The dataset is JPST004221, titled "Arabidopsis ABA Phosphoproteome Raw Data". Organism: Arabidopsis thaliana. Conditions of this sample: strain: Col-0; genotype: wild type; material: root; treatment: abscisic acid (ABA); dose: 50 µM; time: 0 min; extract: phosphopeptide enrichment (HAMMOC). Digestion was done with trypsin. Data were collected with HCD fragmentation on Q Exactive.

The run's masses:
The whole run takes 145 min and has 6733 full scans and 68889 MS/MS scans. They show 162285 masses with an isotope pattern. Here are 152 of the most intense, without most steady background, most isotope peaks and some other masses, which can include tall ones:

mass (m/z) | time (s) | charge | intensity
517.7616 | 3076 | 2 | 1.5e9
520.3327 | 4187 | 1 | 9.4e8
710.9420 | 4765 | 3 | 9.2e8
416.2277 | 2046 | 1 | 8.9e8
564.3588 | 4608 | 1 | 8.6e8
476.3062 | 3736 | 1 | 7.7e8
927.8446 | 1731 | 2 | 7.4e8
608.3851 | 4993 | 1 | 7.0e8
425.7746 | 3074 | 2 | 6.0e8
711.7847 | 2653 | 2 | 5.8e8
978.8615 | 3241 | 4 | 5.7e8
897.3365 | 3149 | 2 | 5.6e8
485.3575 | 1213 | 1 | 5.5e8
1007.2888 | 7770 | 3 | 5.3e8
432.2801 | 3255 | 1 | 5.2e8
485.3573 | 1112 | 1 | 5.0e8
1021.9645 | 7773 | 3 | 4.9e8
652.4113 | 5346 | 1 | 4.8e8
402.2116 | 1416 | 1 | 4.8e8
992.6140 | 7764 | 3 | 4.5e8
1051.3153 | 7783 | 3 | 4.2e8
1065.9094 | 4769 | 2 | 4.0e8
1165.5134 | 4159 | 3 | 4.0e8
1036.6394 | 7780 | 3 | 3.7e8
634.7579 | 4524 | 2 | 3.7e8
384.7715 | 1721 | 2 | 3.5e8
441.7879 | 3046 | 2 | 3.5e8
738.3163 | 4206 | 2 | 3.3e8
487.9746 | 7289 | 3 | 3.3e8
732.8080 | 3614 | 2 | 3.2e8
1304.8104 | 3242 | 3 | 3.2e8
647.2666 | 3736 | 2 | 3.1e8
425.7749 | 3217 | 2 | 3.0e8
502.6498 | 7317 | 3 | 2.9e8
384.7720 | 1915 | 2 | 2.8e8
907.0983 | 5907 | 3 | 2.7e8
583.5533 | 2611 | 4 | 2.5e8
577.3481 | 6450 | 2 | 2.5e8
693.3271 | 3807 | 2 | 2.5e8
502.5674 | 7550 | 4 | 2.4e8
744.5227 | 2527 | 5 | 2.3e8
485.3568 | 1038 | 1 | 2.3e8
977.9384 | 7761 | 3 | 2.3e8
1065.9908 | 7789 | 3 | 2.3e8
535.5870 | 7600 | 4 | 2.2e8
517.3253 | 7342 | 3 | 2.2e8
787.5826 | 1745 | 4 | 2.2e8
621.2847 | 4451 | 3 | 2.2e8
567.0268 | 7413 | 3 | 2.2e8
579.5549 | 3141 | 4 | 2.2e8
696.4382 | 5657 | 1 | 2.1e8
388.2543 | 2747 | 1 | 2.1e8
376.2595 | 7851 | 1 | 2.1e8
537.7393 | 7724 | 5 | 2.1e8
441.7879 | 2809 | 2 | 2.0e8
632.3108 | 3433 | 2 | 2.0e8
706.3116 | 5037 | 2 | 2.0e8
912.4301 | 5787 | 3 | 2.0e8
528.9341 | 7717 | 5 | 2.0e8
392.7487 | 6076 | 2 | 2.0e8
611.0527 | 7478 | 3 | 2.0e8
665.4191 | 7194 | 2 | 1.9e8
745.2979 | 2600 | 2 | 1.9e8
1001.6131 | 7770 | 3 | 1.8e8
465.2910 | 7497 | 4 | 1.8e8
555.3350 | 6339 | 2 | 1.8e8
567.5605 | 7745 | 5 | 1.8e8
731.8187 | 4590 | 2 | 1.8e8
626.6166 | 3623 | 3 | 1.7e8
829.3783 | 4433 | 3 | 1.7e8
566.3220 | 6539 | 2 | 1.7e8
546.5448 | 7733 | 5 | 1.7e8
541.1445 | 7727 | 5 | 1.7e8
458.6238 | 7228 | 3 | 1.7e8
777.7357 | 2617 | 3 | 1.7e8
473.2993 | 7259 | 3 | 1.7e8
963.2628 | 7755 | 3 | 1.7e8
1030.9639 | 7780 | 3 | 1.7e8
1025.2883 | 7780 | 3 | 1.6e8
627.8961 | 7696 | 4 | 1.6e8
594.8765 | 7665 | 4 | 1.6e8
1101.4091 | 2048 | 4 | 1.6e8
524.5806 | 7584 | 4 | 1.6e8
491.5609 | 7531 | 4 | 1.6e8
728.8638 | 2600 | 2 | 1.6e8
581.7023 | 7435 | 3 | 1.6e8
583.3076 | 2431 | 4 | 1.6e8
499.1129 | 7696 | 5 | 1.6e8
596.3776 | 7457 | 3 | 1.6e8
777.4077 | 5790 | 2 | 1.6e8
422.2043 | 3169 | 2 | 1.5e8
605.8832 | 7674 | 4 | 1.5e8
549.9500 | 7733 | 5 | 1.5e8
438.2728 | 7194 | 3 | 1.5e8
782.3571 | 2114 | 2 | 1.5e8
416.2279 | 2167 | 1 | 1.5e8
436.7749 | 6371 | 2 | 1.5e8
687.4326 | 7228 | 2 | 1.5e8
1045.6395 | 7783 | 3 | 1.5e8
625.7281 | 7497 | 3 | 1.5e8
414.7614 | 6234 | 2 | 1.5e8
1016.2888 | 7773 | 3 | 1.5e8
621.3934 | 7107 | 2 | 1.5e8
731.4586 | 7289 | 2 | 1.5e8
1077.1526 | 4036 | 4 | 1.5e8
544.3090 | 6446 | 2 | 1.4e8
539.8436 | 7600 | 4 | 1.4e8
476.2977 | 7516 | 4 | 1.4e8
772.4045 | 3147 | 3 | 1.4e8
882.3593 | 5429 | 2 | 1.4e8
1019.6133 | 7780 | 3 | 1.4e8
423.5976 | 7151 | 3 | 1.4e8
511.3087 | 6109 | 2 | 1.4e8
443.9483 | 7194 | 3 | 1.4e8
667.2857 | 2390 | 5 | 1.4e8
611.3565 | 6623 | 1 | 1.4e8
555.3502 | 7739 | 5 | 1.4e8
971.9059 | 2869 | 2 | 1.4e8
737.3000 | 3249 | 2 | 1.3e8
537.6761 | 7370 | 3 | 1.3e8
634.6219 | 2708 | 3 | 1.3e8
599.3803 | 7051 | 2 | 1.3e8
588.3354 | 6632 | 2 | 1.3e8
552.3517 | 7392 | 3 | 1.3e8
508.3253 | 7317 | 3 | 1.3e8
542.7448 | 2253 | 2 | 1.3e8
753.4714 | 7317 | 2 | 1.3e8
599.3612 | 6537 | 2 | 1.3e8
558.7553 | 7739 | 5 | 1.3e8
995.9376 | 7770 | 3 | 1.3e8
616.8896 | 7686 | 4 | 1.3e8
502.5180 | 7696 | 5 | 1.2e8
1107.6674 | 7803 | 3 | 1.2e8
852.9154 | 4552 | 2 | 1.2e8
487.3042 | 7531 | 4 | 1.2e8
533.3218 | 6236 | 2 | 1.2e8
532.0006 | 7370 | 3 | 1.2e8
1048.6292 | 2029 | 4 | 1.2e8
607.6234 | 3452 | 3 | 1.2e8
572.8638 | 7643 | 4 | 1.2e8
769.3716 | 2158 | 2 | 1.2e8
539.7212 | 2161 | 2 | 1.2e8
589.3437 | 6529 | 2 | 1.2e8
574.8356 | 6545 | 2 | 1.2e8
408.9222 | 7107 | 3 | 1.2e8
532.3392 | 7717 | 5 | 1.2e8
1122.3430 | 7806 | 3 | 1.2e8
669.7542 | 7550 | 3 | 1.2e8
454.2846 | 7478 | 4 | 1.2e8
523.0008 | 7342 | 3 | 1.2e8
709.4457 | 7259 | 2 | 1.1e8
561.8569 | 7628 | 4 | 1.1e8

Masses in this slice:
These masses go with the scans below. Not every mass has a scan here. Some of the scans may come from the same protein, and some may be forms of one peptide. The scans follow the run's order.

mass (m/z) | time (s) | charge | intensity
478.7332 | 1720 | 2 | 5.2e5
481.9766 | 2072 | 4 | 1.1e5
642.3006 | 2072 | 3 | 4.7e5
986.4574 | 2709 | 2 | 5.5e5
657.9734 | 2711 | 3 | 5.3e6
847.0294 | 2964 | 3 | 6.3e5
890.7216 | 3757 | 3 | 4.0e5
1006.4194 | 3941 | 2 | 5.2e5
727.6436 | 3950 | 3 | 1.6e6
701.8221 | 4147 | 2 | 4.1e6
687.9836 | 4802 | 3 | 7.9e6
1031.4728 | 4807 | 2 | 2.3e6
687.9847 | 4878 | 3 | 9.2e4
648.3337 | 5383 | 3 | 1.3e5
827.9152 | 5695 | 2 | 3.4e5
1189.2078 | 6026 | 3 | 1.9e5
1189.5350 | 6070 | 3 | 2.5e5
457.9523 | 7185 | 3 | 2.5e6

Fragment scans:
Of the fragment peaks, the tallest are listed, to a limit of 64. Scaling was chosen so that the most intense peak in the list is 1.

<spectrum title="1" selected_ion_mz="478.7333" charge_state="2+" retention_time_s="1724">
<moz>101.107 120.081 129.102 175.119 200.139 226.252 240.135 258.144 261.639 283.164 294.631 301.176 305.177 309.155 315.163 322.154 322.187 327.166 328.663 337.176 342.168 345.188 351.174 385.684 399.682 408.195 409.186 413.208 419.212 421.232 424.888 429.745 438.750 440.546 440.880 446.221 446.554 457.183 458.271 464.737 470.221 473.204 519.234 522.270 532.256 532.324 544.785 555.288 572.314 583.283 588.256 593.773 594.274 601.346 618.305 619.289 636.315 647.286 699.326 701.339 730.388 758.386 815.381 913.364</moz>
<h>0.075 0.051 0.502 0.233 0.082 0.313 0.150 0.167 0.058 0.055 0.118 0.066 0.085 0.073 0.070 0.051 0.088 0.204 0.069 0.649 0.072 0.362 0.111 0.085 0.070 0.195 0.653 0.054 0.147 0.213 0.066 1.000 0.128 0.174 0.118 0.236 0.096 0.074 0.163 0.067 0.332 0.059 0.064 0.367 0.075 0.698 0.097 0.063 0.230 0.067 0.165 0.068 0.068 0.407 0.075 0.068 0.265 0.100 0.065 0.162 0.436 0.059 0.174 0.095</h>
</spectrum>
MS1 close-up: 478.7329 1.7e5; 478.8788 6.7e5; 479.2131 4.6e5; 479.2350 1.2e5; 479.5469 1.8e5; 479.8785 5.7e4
Assignment: KES(ph)PIFR
ID confidence: near certain, 99%
Source protein: Probable galactinol--sucrose galactosyltransferase 6 (RFS6, Q8RX87)
Explained peaks: y1 (175.119), y2 (322.187), y4 (532.324), y5 (699.326), b2 (258.144), y5-H3PO4 (601.346), y5-H3PO4^2+ (301.176), y6-H3PO4 (730.388), b2-H2O (240.135), b3-H3PO4 (327.166), a1 (101.107), parent-H3PO4^2+ (429.745), parent-NH3^2+ (470.221), imm. F (120.081)

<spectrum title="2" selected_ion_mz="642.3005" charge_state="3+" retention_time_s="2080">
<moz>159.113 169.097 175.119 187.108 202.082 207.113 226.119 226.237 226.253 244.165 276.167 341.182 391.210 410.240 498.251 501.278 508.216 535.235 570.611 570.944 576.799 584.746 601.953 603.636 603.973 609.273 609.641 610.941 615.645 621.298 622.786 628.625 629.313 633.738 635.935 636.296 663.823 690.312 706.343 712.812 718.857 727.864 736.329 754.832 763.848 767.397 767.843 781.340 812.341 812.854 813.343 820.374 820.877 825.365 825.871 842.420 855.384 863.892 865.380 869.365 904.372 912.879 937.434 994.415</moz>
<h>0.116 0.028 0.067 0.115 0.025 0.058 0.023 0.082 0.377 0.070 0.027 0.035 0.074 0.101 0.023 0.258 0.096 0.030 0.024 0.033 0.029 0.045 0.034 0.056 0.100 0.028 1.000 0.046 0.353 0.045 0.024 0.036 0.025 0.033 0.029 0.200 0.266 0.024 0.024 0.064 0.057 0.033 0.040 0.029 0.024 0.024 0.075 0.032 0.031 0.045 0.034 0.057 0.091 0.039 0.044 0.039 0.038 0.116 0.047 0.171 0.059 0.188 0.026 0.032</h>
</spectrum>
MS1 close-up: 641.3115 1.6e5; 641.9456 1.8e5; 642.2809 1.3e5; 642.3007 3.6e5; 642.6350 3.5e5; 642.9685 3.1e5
Assignment: SFRPQPEQMRS(ph)PQTR
ID confidence: very likely, 90%
Source protein: Filament-like plant protein 6 (FPP6, Q9C698)
Explained peaks: y1 (175.119), y2 (276.167), y4 (501.278), y12^2+ (767.843), b3 (391.210), b7 (842.420), b10^2+ (629.313), b11^2+ (712.812), b13^2+ (825.365), y12-H3PO4^2+ (718.857), b11-H3PO4^2+ (663.823), a2 (207.113), parent-H3PO4^3+ (609.641), parent-H2O^3+ (636.296), internal-PQ (226.119), b13^2+ 13C (825.871)

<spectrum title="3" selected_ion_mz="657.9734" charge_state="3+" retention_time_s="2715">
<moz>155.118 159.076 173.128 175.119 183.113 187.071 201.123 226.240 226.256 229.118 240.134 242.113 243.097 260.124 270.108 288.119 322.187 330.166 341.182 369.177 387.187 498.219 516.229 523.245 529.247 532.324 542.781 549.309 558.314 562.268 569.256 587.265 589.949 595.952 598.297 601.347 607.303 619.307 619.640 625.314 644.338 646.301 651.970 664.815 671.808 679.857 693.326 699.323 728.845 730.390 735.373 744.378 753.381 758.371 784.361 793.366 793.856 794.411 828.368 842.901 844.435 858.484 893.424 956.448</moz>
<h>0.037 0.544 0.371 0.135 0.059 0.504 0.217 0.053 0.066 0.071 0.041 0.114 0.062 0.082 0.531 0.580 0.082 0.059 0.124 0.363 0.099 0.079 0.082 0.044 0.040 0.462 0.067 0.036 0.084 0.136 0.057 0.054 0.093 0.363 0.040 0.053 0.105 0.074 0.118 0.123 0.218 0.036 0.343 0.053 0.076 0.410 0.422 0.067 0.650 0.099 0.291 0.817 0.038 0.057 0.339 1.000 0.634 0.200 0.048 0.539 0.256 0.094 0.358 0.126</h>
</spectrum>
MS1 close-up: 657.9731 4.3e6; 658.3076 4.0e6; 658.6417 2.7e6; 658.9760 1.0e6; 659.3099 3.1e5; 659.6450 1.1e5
Relative to scan 1, this peptide measures about 1015.45 Da heavier. Shared peaks include that scan's y1, y2, y4 and y5.
Assignment: DATVEAGDEKKES(ph)PIFR
ID confidence: near certain, 99%
Source protein: Probable galactinol--sucrose galactosyltransferase 6 (RFS6, Q8RX87)
Explained peaks: y1 (175.119), y2 (322.187), y4 (532.324), y5 (699.323), y6 (828.368), y8^2+ (542.781), y9^2+ (607.303), y10^2+ (664.815), y11^2+ (693.326), y12^2+ (728.845), y13^2+ (793.366), y14^2+ (842.901), y14^3+ (562.268), y15^2+ (893.424), y15^3+ (595.952), b2 (187.071), b3 (288.119), b4 (387.187), b5 (516.229), b6 (587.265), y5-H3PO4 (601.347), y6-H3PO4 (730.390), y7-H3PO4 (858.484), y9-H3PO4^2+ (558.314), y9-H2O^2+ (598.297), y11-H3PO4^2+ (644.338), y12-H3PO4^2+ (679.857), y13-H3PO4^2+ (744.378), y13-H2O^2+ (784.361), y15-H3PO4^2+ (844.435), b3-H2O (270.108), b4-H2O (369.177), b5-H2O (498.219), b6-H2O (569.256), b13-H3PO4^2+ (671.808), a2 (159.076), a3 (260.124), parent-H3PO4^3+ (625.314), parent-H2O^3+ (651.970), internal-TV-CO (173.128), internal-TV-H2O (183.113), internal-TV (201.123), internal-VE (229.118), internal-TVE (330.166)

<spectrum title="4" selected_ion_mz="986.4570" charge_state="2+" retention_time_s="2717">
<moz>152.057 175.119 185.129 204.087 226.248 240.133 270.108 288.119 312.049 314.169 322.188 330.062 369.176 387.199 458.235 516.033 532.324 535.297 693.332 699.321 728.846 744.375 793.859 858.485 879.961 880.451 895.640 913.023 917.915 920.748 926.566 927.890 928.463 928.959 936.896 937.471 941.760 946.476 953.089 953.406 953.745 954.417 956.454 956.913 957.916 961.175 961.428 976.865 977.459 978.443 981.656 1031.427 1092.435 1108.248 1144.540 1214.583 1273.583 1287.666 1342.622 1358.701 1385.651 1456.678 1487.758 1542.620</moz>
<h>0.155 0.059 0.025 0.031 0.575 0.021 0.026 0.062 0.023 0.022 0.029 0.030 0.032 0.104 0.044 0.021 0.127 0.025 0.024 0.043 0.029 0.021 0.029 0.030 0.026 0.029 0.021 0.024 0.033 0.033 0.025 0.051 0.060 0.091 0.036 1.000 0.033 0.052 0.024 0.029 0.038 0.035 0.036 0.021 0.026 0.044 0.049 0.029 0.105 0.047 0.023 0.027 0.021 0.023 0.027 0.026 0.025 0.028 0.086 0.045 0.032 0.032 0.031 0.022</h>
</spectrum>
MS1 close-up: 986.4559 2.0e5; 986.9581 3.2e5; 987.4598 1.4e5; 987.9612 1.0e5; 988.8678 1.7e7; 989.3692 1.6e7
The same neutral mass as scan 3, in a different charge state and at about the same time. The peaks in common include scan 3's b3, y1, y2, y4, y5, y11^2+ and y12^2+.
Assignment: DATVEAGDEKKES(ph)PIFR
ID confidence: near certain, 99%
Source protein: Probable galactinol--sucrose galactosyltransferase 6 (RFS6, Q8RX87)
Explained peaks: y1 (175.119), y2 (322.188), y4 (532.324), y5 (699.321), y7 (956.454), y11 (1385.651), y11^2+ (693.332), y12 (1456.678), y12^2+ (728.846), y16^2+ (928.959), b3 (288.119), b11 (1144.540), b12 (1273.583), y7-H3PO4 (858.485), y11-H3PO4 (1287.666), y12-H3PO4 (1358.701), y13-H3PO4 (1487.758), y13-H3PO4^2+ (744.375), y16-H3PO4^2+ (879.961), b3-H2O (270.108), b4-H2O (369.176), b13-H3PO4 (1342.622), parent-H3PO4^2+ (937.471), parent-H2O^2+ (977.459)

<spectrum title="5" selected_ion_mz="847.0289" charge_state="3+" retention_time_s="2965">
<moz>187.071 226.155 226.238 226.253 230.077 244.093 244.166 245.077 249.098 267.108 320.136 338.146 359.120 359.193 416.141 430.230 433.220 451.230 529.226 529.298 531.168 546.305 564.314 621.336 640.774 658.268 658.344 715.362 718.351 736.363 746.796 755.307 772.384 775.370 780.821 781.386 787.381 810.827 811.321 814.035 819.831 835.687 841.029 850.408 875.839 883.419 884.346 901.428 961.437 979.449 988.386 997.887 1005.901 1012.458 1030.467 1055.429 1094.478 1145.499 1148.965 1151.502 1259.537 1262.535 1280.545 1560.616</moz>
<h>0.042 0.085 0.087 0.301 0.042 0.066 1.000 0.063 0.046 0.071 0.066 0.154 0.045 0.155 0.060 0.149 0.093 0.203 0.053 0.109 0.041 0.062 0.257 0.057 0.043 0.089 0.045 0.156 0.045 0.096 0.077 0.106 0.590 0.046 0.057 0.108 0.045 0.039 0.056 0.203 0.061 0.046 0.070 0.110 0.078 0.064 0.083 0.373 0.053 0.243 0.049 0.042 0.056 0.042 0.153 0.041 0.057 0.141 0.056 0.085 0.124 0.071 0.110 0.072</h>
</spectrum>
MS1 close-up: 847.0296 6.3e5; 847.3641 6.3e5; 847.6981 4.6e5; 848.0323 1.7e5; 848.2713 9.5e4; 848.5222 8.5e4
Assignment: EHALLGDNEN(deam)GENDEEGGEVADPK
ID confidence: near certain, 99%
Source protein: Sodium/calcium exchanger NCL (NCL, Q8L636)
Explained peaks: y2 (244.166), y3 (359.193), y4 (430.230), y5 (529.298), y6 (658.344), y7 (715.362), y8 (772.384), y9 (901.428), y10 (1030.467), y11 (1145.499), y12 (1259.537), y15 (1560.616), y15^2+ (780.821), y19^2+ (988.386), b2 (267.108), b3 (338.146), b4 (451.230), b5 (564.314), b6 (621.336), b7 (736.363), b8 (850.408), b9 (979.449), b10 (1094.478), b11 (1151.502), b12 (1280.545), b12^2+ (640.774), b14^2+ (755.307), b15^2+ (819.831), b16^2+ (884.346), b19^2+ (1005.901), b20^2+ (1055.429), y2-H2O (226.155), y9-H2O (883.419), y10-H2O (1012.458), b2-H2O (249.098), b3-H2O (320.136), b4-H2O (433.220), b5-H2O (546.305), b7-H2O (718.351), b9-H2O (961.437), b12-H2O (1262.535), b14-NH3^2+ (746.796), b15-H2O^2+ (810.827), b15-NH3^2+ (811.321), b16-NH3^2+ (875.839), parent-H2O^3+ (841.029), internal-GE (187.071), internal-DN (230.077), internal-NE (244.093), internal-EN(deam) (245.077), internal-DNE (359.120), internal-GDNE (416.141)

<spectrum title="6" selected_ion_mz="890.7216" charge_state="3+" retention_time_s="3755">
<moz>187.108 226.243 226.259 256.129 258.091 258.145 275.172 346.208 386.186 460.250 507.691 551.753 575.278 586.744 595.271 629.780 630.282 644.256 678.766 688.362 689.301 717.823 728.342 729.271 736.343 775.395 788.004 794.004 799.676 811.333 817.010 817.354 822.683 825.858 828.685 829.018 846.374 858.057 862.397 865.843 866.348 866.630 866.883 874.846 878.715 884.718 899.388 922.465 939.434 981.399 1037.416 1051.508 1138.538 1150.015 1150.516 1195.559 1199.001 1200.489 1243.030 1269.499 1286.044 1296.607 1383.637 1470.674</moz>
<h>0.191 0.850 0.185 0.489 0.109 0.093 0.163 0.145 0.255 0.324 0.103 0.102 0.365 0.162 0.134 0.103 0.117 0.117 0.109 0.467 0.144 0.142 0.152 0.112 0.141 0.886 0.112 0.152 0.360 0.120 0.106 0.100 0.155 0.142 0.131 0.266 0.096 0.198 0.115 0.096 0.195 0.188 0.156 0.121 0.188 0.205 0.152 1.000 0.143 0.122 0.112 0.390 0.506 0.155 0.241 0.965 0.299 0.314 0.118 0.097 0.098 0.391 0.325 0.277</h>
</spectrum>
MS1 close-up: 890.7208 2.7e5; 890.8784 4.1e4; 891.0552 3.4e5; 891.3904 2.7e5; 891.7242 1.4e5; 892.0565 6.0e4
Assignment: VSSPC(cam)KS(ph)PGGYSSTGSEFSLDNAQK
ID confidence: very likely, 90%
Lower-ranked matches: VSS(ph)PC(cam)KSPGGYSSTGSEFSLDNAQK [long shot, 5%]
The doubt is over which residue is modified.
Source protein: Filament-like plant protein 6 (FPP6, Q9C698)
Explained peaks, taking the likeliest candidate: y2 (275.172), y3 (346.208), y4 (460.250), y5 (575.278), y6 (688.362), y7 (775.395), y8 (922.465), y9 (1051.508), y10 (1138.538), y11 (1195.559), y12 (1296.607), y13 (1383.637), y14 (1470.674), y22^2+ (1199.001), y22^3+ (799.676), y23^3+ (828.685), y24^2+ (1286.044), b2 (187.108), b10 (1037.416), b11 (1200.489), b12^2+ (644.256), b17^2+ (874.846), y2-NH3 (258.145), y22-H3PO4^2+ (1150.015), b3-H2O (256.129), b7-H3PO4 (728.342), b10-H3PO4 (939.434), b11-H3PO4^2+ (551.753), b12-H2O (1269.499), b12-H3PO4^2+ (595.271), b13-H2O^2+ (678.766), b14-H3PO4^2+ (689.301), b15-H3PO4^2+ (717.823), b17-H3PO4^2+ (825.858), b17-H2O^2+ (865.843), b18-H3PO4^2+ (899.388), parent-H3PO4^3+ (858.057), parent-H2O^3+ (884.718), internal-PC(cam) (258.091), internal-PC(cam)K (386.186), y23^3+ 13C (829.018), b17-H2O^2+ 13C (866.348), y22-H3PO4^2+ 13C (1150.516)

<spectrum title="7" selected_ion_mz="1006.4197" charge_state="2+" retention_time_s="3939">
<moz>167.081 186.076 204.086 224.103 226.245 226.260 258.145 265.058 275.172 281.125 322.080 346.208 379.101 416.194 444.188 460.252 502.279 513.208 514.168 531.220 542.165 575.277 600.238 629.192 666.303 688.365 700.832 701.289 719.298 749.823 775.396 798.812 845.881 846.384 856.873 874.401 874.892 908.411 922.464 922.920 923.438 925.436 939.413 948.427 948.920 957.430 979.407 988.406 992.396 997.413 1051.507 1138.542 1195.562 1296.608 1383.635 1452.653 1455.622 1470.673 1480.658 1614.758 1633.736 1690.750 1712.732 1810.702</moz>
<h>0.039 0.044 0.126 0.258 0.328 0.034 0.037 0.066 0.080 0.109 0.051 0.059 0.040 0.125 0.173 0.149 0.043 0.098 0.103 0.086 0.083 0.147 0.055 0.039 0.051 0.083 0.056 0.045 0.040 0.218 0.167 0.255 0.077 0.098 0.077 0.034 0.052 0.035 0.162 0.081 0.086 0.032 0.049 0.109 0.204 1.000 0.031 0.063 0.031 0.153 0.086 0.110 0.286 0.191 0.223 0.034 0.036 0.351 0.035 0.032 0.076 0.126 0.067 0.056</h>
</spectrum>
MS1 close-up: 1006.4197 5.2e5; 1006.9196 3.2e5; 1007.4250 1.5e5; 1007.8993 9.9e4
Relative to scan 6, this peptide measures about 658.32 Da lighter. Shared peaks include that scan's y7, y8, y9, y10, y11, y12, y13 and y14. Moved by the same mass: scan 6's b10 to 379.101 (b4 here), b11 to 542.165 (b5 here).
Assignment: S(ph)PGGYSSTGSEFSLDNAQK
ID confidence: near certain, 99%
Source protein: Filament-like plant protein 6 (FPP6, Q9C698)
Explained peaks: y2 (275.172), y3 (346.208), y4 (460.252), y5 (575.277), y6 (688.365), y7 (775.396), y8 (922.464), y9 (1051.507), y10 (1138.542), y11 (1195.562), y12 (1296.608), y13 (1383.635), y14 (1470.673), y15 (1633.736), y16 (1690.750), y16^2+ (845.881), y17^2+ (874.401), y18^2+ (922.920), b2 (265.058), b3 (322.080), b4 (379.101), b5 (542.165), b6 (629.192), y2-NH3 (258.145), y14-H2O (1452.653), b2-H3PO4 (167.081), b3-H3PO4 (224.103), b4-H3PO4 (281.125), b5-H3PO4 (444.188), b6-H3PO4 (531.220), b8-H3PO4 (719.298), b11-H3PO4 (992.396), a5 (514.168), parent-H3PO4^2+ (957.430), parent-H2O^2+ (997.413), y16^2+ 13C (846.384)

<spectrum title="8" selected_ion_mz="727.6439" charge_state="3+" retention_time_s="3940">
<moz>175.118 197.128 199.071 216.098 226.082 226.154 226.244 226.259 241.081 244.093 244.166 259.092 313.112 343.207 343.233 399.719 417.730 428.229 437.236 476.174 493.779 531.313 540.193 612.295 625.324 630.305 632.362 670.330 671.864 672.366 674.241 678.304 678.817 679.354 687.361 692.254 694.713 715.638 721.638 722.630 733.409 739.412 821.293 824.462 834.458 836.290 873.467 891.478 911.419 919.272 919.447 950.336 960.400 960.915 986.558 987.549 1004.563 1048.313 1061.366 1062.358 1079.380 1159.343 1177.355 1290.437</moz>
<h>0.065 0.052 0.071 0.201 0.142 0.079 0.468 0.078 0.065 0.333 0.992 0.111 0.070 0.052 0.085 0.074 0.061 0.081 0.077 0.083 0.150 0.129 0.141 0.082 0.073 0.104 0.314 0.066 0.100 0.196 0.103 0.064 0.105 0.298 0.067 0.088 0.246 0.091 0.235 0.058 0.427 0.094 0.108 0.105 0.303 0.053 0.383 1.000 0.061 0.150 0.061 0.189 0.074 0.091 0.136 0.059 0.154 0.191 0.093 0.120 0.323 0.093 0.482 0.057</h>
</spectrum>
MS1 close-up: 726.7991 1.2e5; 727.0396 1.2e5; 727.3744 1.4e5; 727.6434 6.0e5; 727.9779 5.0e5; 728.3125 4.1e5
Assignment: NES(ph)YSEEEELGTTTTSVPK
ID confidence: likely, 65%
Lower-ranked matches: NESYS(ph)EEEELGTTTTSVPK [long shot, 35%]
The doubt is over which residue is modified.
Source protein: Filament-like plant protein 6 (FPP6, Q9C698)
Explained peaks, taking the likeliest candidate: y2 (244.166), y3 (343.233), y5 (531.313), y6 (632.362), y7 (733.409), y8 (834.458), y8^2+ (417.730), y9 (891.478), y10 (1004.563), b2 (244.093), b7 (919.272), b8 (1048.313), b9 (1177.355), b10 (1290.437), y2-H2O (226.154), y9-H2O (873.467), y9-H2O^2+ (437.236), y10-H2O (986.558), y10-H2O^2+ (493.779), b2-H2O (226.082), b3-H3PO4 (313.112), b4-H3PO4 (476.174), b6-H3PO4 (692.254), b7-H3PO4 (821.293), b8-H3PO4 (950.336), b9-H3PO4 (1079.380), b9-H2O (1159.343), a2 (216.098), parent-H2O^3+ (721.638), internal-VP (197.128), internal-EE-H2O (241.081), internal-EE (259.092)

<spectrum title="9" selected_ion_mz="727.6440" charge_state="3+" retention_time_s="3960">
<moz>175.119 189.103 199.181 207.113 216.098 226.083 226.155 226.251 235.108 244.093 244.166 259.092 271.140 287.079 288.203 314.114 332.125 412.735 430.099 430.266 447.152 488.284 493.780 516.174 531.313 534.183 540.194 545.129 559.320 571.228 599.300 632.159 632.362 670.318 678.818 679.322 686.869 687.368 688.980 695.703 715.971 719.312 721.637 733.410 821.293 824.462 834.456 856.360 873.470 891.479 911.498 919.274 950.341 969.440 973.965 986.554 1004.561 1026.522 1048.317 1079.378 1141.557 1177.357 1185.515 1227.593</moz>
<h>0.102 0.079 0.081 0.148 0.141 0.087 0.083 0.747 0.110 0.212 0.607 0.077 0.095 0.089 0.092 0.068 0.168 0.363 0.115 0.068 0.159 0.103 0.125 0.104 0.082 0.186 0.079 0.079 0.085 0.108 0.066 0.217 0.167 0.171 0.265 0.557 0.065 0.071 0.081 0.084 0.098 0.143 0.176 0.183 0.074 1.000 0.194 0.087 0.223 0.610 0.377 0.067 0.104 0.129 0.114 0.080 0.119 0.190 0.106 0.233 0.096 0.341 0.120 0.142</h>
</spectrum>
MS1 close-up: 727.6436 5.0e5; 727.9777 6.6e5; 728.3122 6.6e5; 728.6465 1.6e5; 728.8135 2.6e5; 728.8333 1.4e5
Assignment: NESYS(ph)EEEELGTTTTSVPK
ID confidence: toss-up, 60%
Lower-ranked matches: NES(ph)YSEEEELGTTTTSVPK [toss-up, 40%]
The doubt is over which residue is modified.
Source protein: Filament-like plant protein 6 (FPP6, Q9C698)
Explained peaks, taking the likeliest candidate: y2 (244.166), y4 (430.266), y5 (531.313), y6 (632.362), y7 (733.410), y8 (834.456), y9 (891.479), y10 (1004.561), b2 (244.093), b7 (919.274), b8 (1048.317), b9 (1177.357), y2-H2O (226.155), y9-H2O (873.470), y10-H2O (986.554), y10-H2O^2+ (493.780), b2-H2O (226.083), b7-H3PO4 (821.293), b8-H3PO4 (950.341), b9-H3PO4 (1079.378), a2 (216.098), parent-H2O^3+ (721.637)

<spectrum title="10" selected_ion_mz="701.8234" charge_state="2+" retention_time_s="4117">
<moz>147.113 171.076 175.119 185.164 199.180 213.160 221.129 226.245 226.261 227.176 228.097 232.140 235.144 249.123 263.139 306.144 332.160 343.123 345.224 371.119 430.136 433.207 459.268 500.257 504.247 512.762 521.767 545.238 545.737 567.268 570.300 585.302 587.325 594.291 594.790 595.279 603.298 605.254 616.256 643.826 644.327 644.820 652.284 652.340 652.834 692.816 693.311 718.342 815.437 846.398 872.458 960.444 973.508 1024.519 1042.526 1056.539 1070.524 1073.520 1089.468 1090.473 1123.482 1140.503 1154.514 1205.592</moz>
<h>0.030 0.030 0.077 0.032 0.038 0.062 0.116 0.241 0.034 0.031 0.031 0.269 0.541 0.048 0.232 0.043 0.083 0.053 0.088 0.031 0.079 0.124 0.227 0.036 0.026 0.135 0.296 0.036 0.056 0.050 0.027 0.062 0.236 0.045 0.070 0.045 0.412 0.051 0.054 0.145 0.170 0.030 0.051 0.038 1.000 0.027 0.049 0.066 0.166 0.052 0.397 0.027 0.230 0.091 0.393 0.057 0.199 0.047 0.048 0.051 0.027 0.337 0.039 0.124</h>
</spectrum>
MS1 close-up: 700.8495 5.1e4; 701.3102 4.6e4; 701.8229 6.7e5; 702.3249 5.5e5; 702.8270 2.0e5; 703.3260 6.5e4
Assignment: VYS(ph)TGDLQNLGR
ID confidence: near certain, 99%
Source protein: CCT domain-containing protein (At1g63820, A0A654EMA8)
Explained peaks: y1 (175.119), y2 (232.140), y3 (345.224), y4 (459.268), y5 (587.325), y7 (815.437), y8 (872.458), y9 (973.508), y10 (1140.503), y11^2+ (652.284), b2 (263.139), b3 (430.136), y5-NH3 (570.300), y10-H3PO4 (1042.526), y10-NH3 (1123.482), y10-H3PO4^2+ (521.767), y11-H3PO4 (1205.592), y11-H3PO4^2+ (603.298), b3-H3PO4 (332.160), b4-H3PO4 (433.207), b6-H3PO4 (605.254), b7-H3PO4 (718.342), b8-H3PO4 (846.398), b9-H3PO4 (960.444), b10-H3PO4 (1073.520), a2 (235.144), parent-H3PO4^2+ (652.834), parent-H2O^2+ (692.816), parent-NH3^2+ (693.311)

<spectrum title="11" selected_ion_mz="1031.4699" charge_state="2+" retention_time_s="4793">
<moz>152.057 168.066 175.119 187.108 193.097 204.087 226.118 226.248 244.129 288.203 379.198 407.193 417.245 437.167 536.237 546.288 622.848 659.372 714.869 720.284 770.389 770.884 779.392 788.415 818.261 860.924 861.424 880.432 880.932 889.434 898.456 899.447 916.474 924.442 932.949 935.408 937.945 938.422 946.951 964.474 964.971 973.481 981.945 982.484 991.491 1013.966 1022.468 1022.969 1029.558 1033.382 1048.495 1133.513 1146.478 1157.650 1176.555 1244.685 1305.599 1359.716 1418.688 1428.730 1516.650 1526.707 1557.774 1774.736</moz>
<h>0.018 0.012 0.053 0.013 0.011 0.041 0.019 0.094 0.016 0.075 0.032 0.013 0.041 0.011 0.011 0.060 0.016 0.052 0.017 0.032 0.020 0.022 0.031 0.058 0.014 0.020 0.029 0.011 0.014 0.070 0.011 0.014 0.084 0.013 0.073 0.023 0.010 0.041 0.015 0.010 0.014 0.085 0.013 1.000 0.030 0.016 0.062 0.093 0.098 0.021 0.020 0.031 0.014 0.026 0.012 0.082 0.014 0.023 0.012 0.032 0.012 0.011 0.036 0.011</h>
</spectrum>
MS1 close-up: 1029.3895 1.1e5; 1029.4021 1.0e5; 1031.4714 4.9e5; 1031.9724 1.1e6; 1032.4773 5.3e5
Assignment: VSGYES(ph)DSKLQEIEELR
ID confidence: near certain, 99%
Source protein: Filament-like plant protein 6 (FPP6, Q9C698)
Explained peaks: y1 (175.119), y2 (288.203), y3 (417.245), y4 (546.288), y5 (659.372), y6 (788.415), y7 (916.474), y8 (1029.558), y9 (1157.650), y10 (1244.685), y10^2+ (622.848), y11 (1359.716), y12 (1526.707), y15^2+ (938.422), y16^2+ (981.945), b2 (187.108), b3 (244.129), b4 (407.193), b5 (536.237), b7 (818.261), b9 (1033.382), b10 (1146.478), b13 (1516.650), b15 (1774.736), y7-H2O (898.456), y7-NH3 (899.447), y12-H3PO4 (1428.730), y12-H3PO4^2+ (714.869), y13-H3PO4 (1557.774), y13-H3PO4^2+ (779.392), y14-H3PO4^2+ (860.924), y15-H3PO4^2+ (889.434), y16-H3PO4^2+ (932.949), b3-H2O (226.118), b7-H3PO4 (720.284), b9-H3PO4 (935.408), b10-H3PO4 (1048.495), b11-H3PO4 (1176.555), b12-H3PO4 (1305.599), b13-H3PO4 (1418.688), a4 (379.198), parent-H3PO4^2+ (982.484), parent-H2O^2+ (1022.468), internal-SGYE (437.167), y14-H3PO4^2+ 13C (861.424), parent-H2O^2+ 13C (1022.969)

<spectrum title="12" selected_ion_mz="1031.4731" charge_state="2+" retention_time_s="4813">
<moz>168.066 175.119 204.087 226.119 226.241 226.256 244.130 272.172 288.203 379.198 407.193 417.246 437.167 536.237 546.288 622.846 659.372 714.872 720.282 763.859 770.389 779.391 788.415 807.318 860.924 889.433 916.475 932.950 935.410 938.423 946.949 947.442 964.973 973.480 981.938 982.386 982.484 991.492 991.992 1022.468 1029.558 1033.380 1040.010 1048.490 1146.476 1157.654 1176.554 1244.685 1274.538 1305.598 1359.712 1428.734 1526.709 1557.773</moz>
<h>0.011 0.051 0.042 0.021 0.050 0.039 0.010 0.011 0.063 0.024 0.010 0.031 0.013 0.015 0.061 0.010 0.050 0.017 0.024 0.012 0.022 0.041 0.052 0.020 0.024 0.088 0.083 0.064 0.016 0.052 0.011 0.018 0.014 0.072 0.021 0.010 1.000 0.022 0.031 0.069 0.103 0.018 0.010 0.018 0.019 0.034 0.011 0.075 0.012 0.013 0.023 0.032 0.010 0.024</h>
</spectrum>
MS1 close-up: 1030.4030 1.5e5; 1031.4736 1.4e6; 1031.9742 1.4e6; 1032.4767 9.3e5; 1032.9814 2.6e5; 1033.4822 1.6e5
The same precursor as scan 11 and at about the same time. Recurring here: scan 11's y8, y9, y10, y10^2+, y11, y12, y15^2+ and y16^2+.
Assignment: VSGYES(ph)DSKLQEIEELR
ID confidence: near certain, 99%
Source protein: Filament-like plant protein 6 (FPP6, Q9C698)
Explained peaks: y1 (175.119), y2 (288.203), y3 (417.246), y4 (546.288), y5 (659.372), y6 (788.415), y7 (916.475), y8 (1029.558), y9 (1157.654), y10 (1244.685), y10^2+ (622.846), y11 (1359.712), y12 (1526.709), y12^2+ (763.859), y15^2+ (938.423), y16^2+ (981.938), b3 (244.130), b4 (407.193), b5 (536.237), b9 (1033.380), b10 (1146.476), b11 (1274.538), y12-H3PO4 (1428.734), y12-H3PO4^2+ (714.872), y13-H3PO4 (1557.773), y13-H3PO4^2+ (779.391), y14-H3PO4^2+ (860.924), y15-H3PO4^2+ (889.433), y16-H3PO4^2+ (932.950), b3-H2O (226.119), b7-H3PO4 (720.282), b8-H3PO4 (807.318), b9-H3PO4 (935.410), b10-H3PO4 (1048.490), b11-H3PO4 (1176.554), b12-H3PO4 (1305.598), a4 (379.198), parent-H3PO4^2+ (982.484), parent-H2O^2+ (1022.468), internal-SGYE (437.167)

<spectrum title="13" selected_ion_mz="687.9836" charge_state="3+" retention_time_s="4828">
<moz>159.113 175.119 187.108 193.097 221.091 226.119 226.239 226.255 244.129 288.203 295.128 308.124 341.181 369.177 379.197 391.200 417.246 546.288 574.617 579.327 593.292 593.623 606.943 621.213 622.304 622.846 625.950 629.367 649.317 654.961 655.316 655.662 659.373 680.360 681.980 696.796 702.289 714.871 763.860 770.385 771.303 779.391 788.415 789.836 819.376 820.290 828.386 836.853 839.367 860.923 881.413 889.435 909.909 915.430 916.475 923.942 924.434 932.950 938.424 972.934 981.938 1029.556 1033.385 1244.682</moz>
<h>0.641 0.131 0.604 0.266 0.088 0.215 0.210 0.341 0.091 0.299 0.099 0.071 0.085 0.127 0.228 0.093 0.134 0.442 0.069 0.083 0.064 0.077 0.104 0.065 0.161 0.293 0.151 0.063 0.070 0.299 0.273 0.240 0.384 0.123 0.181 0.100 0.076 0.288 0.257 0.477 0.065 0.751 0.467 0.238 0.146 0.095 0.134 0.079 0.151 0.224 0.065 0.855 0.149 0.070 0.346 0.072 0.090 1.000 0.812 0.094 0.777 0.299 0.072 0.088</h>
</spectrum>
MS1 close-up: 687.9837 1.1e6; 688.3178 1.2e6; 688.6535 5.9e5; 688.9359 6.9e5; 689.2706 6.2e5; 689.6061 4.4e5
Same neutral mass as scan 12, in a different charge state and at about the same time. The peaks in common include scan 12's y6, y7, y8, y10, y10^2+, y12^2+, y15^2+ and y16^2+.
Assignment: VSGYES(ph)DSKLQEIEELR
ID confidence: near certain, 99%
Source protein: Filament-like plant protein 6 (FPP6, Q9C698)
Explained peaks: y1 (175.119), y2 (288.203), y3 (417.246), y4 (546.288), y5 (659.373), y6 (788.415), y7 (916.475), y8 (1029.556), y9^2+ (579.327), y10 (1244.682), y10^2+ (622.846), y11^2+ (680.360), y12^2+ (763.860), y13^2+ (828.386), y14^2+ (909.909), y14^3+ (606.943), y15^2+ (938.424), y15^3+ (625.950), y16^2+ (981.938), y16^3+ (654.961), b2 (187.108), b3 (244.129), b9 (1033.385), b12^2+ (702.289), y12-H3PO4^2+ (714.871), y13-H3PO4^2+ (779.391), y13-H2O^2+ (819.376), y14-H3PO4^2+ (860.923), y15-H3PO4^2+ (889.435), y16-H3PO4^2+ (932.950), y16-H2O^2+ (972.934), b3-H2O (226.119), a2 (159.113), parent-H2O^3+ (681.980), internal-GY-CO (193.097), internal-GY (221.091), internal-SGY (308.124)

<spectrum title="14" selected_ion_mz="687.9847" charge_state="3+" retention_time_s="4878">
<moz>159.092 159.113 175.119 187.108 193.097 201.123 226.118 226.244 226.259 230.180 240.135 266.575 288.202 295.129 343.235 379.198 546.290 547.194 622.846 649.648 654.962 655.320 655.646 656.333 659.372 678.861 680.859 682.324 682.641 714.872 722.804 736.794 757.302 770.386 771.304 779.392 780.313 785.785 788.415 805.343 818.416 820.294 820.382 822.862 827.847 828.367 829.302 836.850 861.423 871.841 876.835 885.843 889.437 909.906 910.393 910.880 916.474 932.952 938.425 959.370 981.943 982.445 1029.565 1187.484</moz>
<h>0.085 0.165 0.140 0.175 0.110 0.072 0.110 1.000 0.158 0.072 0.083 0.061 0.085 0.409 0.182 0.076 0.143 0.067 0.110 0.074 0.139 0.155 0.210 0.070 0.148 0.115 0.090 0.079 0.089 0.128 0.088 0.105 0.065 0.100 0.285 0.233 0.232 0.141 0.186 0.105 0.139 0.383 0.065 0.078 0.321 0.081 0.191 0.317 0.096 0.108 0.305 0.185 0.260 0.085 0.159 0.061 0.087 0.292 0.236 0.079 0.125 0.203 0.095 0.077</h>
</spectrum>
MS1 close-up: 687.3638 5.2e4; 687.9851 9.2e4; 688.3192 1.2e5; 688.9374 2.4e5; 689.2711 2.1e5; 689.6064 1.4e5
Same neutral mass as scan 12, in a different charge state. The peaks in common include that scan's y4, y5, y6, y7, y8, y10^2+, y15^2+ and y16^2+.
Assignment: VSGYES(ph)DSKLQEIEELR
ID confidence: very likely, 95%
Source protein: Filament-like plant protein 6 (FPP6, Q9C698)
Explained peaks: y1 (175.119), y2 (288.202), y4 (546.290), y5 (659.372), y6 (788.415), y7 (916.474), y8 (1029.565), y10^2+ (622.846), y14^2+ (909.906), y15^2+ (938.425), y16^2+ (981.943), y16^3+ (654.962), b2 (187.108), y12-H3PO4^2+ (714.872), y13-H3PO4^2+ (779.392), y15-H3PO4^2+ (889.437), y16-H3PO4^2+ (932.952), b3-H2O (226.118), a2 (159.113), parent-H3PO4^3+ (655.320), y16^2+ 13C (982.445)

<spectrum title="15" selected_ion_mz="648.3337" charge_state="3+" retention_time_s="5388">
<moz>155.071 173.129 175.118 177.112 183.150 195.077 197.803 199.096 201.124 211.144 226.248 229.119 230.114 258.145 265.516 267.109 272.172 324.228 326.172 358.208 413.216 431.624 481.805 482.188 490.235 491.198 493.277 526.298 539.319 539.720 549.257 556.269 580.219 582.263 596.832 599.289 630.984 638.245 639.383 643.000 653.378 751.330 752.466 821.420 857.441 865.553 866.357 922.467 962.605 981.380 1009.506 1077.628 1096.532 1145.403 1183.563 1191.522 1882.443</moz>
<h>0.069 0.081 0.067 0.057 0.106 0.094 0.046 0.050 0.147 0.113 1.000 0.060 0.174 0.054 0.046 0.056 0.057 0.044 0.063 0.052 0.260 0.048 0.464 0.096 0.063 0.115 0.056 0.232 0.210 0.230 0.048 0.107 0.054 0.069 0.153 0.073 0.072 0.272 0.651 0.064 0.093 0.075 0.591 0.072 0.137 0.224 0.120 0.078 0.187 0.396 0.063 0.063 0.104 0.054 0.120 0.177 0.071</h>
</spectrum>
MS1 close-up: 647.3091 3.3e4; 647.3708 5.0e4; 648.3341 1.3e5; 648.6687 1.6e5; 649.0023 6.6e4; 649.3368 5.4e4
Assignment: TQKC(triox)ELDDPLILIHEK
ID confidence: very likely, 90%
Source protein: Chaperonin CPN60, mitochondrial (CPN60, P29197)
Explained peaks: y3 (413.216), y4 (526.298), y5 (639.383), y6 (752.466), y7 (865.553), y8 (962.605), y8^2+ (481.805), y9 (1077.628), y9^2+ (539.319), y10^2+ (596.832), y11^2+ (653.378), y14^2+ (857.441), b2 (230.114), b3 (358.208), b5 (638.245), b6 (751.330), b7 (866.357), b8 (981.380), b8^2+ (491.198), b9^2+ (539.720), b10 (1191.522), y2-H2O (258.145), b8-H2O^2+ (482.188), internal-PL-CO (183.150), internal-LD-CO (201.124), internal-PL (211.144), internal-LD (229.119), internal-HE (267.109), internal-PLI (324.228), internal-DPL (326.172), internal-LIHE (493.277)

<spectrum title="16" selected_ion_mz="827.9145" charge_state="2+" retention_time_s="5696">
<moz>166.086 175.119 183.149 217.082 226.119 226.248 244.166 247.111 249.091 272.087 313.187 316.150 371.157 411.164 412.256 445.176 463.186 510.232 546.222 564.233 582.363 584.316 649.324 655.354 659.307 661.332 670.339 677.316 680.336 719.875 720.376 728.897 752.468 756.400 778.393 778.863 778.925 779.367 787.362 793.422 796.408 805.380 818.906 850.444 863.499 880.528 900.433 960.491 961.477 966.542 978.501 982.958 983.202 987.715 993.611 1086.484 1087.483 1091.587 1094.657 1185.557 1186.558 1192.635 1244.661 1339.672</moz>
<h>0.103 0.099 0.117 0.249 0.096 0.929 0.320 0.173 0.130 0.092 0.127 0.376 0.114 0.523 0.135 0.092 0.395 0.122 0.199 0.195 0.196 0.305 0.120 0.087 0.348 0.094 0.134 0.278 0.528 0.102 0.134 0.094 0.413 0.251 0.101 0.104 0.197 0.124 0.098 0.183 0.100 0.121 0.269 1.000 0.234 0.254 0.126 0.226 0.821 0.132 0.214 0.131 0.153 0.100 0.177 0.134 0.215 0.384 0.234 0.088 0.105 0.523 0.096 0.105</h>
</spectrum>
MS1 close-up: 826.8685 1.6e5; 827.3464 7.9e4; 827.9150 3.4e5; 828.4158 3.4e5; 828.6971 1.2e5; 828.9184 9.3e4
Assignment: TDVM(ox)TLQGLGLVS(ph)PK
ID confidence: near certain, 99%
Source protein: Probable galactinol--sucrose galactosyltransferase 6 (RFS6, Q8RX87)
Explained peaks: y2 (244.166), y3 (411.164), y4 (510.232), y6 (680.336), y7 (793.422), y8 (850.444), y9 (978.501), y10 (1091.587), y11 (1192.635), y12 (1339.672), y12^2+ (670.339), y13^2+ (719.875), b2 (217.082), b3 (316.150), b4 (463.186), b5 (564.233), b6 (677.316), b7 (805.380), b12 (1244.661), y3-H3PO4 (313.187), y4-H3PO4 (412.256), y6-H3PO4 (582.363), y8-H3PO4 (752.468), y9-H3PO4 (880.528), y9-H2O (960.491), y9-NH3 (961.477), y10-H3PO4 (993.611), y11-H3PO4 (1094.657), y12-H2O^2+ (661.332), b4-H2O (445.176), b5-H2O (546.222), b6-H2O (659.307), b7-H2O (787.362), a6 (649.324), parent-H3PO4^2+ (778.925), parent-H2O^2+ (818.906), internal-VM(ox) (247.111), internal-M(ox)T (249.091), y13^2+ 13C (720.376)

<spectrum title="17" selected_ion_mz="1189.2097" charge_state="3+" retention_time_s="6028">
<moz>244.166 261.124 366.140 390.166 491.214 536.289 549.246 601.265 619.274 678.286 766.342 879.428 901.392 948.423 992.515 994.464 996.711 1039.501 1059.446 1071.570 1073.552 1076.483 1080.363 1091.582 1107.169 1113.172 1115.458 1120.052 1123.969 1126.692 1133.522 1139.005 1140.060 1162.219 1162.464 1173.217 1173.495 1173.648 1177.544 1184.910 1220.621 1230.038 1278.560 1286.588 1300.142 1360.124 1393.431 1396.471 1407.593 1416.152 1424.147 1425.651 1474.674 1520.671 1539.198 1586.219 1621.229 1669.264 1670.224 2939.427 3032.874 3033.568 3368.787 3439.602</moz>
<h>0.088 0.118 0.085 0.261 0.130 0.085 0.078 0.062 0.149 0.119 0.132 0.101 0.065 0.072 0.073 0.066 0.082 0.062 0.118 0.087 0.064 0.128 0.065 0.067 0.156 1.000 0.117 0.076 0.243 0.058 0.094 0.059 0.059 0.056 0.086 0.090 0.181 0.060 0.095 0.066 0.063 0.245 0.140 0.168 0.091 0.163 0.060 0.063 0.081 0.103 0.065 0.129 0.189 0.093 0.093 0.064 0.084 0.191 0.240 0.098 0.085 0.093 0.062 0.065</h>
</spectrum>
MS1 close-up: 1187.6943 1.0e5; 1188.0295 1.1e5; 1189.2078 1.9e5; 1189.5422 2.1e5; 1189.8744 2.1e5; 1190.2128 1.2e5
Assignment: DIPYETQFLLVESNDGSHLESDGANGVEC(cam)NQK
ID confidence: near certain, 99%
Source protein: Probable galactinol--sucrose galactosyltransferase 6 (RFS6, Q8RX87)
Explained peaks: y4 (549.246), y5 (678.286), y8 (948.423), y10 (1076.483), y12 (1278.560), y13 (1407.593), y14 (1520.671), y17^2+ (901.392), y20^2+ (1059.446), y21^2+ (1123.969), y22^2+ (1173.495), y23^2+ (1230.038), y24^2+ (1286.588), y25^2+ (1360.124), y26^2+ (1424.147), y27^2+ (1474.674), y28^2+ (1539.198), y30^2+ (1669.264), y30^3+ (1113.172), b8 (994.464), b10 (1220.621), y21-NH3^2+ (1115.458), internal-PYE (390.166), internal-PYET (491.214), internal-PYETQ (619.274), internal-PYETQF (766.342)

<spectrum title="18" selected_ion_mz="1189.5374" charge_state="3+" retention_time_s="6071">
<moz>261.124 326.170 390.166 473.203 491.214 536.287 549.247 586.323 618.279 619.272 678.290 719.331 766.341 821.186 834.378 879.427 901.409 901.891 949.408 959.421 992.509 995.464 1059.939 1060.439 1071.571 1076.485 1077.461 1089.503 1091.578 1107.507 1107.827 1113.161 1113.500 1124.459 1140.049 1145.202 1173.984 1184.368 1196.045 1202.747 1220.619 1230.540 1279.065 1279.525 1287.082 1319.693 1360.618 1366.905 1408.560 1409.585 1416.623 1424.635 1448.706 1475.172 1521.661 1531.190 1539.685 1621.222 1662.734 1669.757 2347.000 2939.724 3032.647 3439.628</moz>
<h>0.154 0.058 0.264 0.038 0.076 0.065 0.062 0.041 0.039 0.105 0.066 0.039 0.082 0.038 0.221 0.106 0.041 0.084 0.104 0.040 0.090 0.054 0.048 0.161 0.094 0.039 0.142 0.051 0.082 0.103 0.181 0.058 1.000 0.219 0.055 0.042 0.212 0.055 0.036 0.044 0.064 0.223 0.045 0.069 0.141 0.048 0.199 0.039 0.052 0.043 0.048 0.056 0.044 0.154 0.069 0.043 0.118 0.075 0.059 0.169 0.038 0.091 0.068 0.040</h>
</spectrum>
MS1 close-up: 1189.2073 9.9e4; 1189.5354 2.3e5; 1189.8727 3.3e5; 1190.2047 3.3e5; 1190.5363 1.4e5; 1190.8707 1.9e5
Relative to scan 17, this peptide measures about 0.98 Da heavier. The peaks in common include that scan's b10, y4 and y5. Moved by the same mass: that scan's y8 to 949.408, y10 to 1077.461, y12 to 1279.525, y13 to 1408.560, y14 to 1521.661.
Assignment: DIPYETQFLLVESNDGSHLESDGAN(deam)GVEC(cam)NQK
ID confidence: near certain, 99%
Source protein: Probable galactinol--sucrose galactosyltransferase 6 (RFS6, Q8RX87)
Explained peaks: y4 (549.247), y5 (678.290), y7 (834.378), y8 (949.408), y10 (1077.461), y12 (1279.525), y13 (1408.560), y14 (1521.661), y17^2+ (901.891), y20^2+ (1059.939), y21^2+ (1124.459), y22 (2347.000), y22^2+ (1173.984), y23^2+ (1230.540), y24^2+ (1287.082), y25^2+ (1360.618), y26^2+ (1424.635), y27^2+ (1475.172), y28^2+ (1539.685), y29^2+ (1621.222), y30^2+ (1669.757), y30^3+ (1113.500), b3 (326.170), b5 (618.279), b6 (719.331), b10 (1220.619), b11 (1319.693), y10-NH3 (1060.439), y28-NH3^2+ (1531.190), internal-PY (261.124), internal-PYE (390.166), internal-PYET (491.214), internal-PYETQ (619.272), internal-PYETQF (766.341)

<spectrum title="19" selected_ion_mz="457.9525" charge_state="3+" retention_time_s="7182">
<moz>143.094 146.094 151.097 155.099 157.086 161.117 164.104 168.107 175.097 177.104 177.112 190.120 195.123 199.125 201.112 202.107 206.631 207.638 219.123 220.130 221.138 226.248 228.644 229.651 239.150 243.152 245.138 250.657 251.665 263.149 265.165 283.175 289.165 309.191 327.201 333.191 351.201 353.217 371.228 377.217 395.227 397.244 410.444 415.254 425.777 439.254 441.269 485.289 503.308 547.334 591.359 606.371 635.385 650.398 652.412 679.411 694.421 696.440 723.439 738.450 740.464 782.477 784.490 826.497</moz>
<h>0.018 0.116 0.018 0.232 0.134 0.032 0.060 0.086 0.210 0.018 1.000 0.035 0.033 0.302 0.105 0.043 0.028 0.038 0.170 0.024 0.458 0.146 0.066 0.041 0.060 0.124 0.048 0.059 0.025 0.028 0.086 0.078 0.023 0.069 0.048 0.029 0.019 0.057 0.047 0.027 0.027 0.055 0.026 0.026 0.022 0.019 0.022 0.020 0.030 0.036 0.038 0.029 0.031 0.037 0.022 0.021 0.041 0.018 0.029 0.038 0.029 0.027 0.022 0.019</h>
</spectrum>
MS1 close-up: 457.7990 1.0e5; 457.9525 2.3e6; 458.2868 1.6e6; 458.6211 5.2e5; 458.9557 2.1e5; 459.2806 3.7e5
Assignment: no confident match

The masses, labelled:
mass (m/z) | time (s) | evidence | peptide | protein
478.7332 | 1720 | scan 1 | KES(ph)PIFR | RFS6
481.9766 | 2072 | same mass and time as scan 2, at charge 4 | SFRPQPEQMRS(ph)PQTR | FPP6
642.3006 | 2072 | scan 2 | SFRPQPEQMRS(ph)PQTR | FPP6
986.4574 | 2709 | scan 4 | DATVEAGDEKKES(ph)PIFR | RFS6
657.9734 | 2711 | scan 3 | DATVEAGDEKKES(ph)PIFR | RFS6
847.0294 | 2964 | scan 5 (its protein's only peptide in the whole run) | EHALLGDNEN(deam)GENDEEGGEVADPK | NCL (rests on one peptide)
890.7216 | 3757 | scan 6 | VSSPC(cam)KS(ph)PGGYSSTGSEFSLDNAQK (site uncertain) | FPP6
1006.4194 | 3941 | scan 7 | S(ph)PGGYSSTGSEFSLDNAQK | FPP6
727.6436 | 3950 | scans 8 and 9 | NES(ph)YSEEEELGTTTTSVPK (site uncertain) | FPP6
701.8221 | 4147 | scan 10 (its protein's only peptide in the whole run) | VYS(ph)TGDLQNLGR | CCT domain-containing protein (A0A654EMA8) (rests on one peptide)
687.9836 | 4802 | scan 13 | VSGYES(ph)DSKLQEIEELR | FPP6
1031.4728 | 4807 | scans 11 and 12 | VSGYES(ph)DSKLQEIEELR | FPP6
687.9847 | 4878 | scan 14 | VSGYES(ph)DSKLQEIEELR | FPP6
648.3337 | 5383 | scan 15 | TQKC(triox)ELDDPLILIHEK | CPN60
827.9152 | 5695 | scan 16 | TDVM(ox)TLQGLGLVS(ph)PK | RFS6
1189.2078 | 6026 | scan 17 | DIPYETQFLLVESNDGSHLESDGANGVEC(cam)NQK | RFS6
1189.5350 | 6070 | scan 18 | DIPYETQFLLVESNDGSHLESDGAN(deam)GVEC(cam)NQK | RFS6
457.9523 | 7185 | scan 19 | unknown | -

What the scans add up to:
- Scans 1, 3, 4, 16, 17 and 18: 4 peptides of Probable galactinol--sucrose galactosyltransferase 6 (RFS6, Q8RX87). These scans cover residues 89-120, 252-268 and 345-359 of its 749 residues.
- Scans 2, 6, 7, 8, 9, 11, 12, 13 and 14: 5 peptides of Filament-like plant protein 6 (FPP6, Q9C698). These scans cover residues 373-397, 784-800 and 950-983 of its 1054 residues.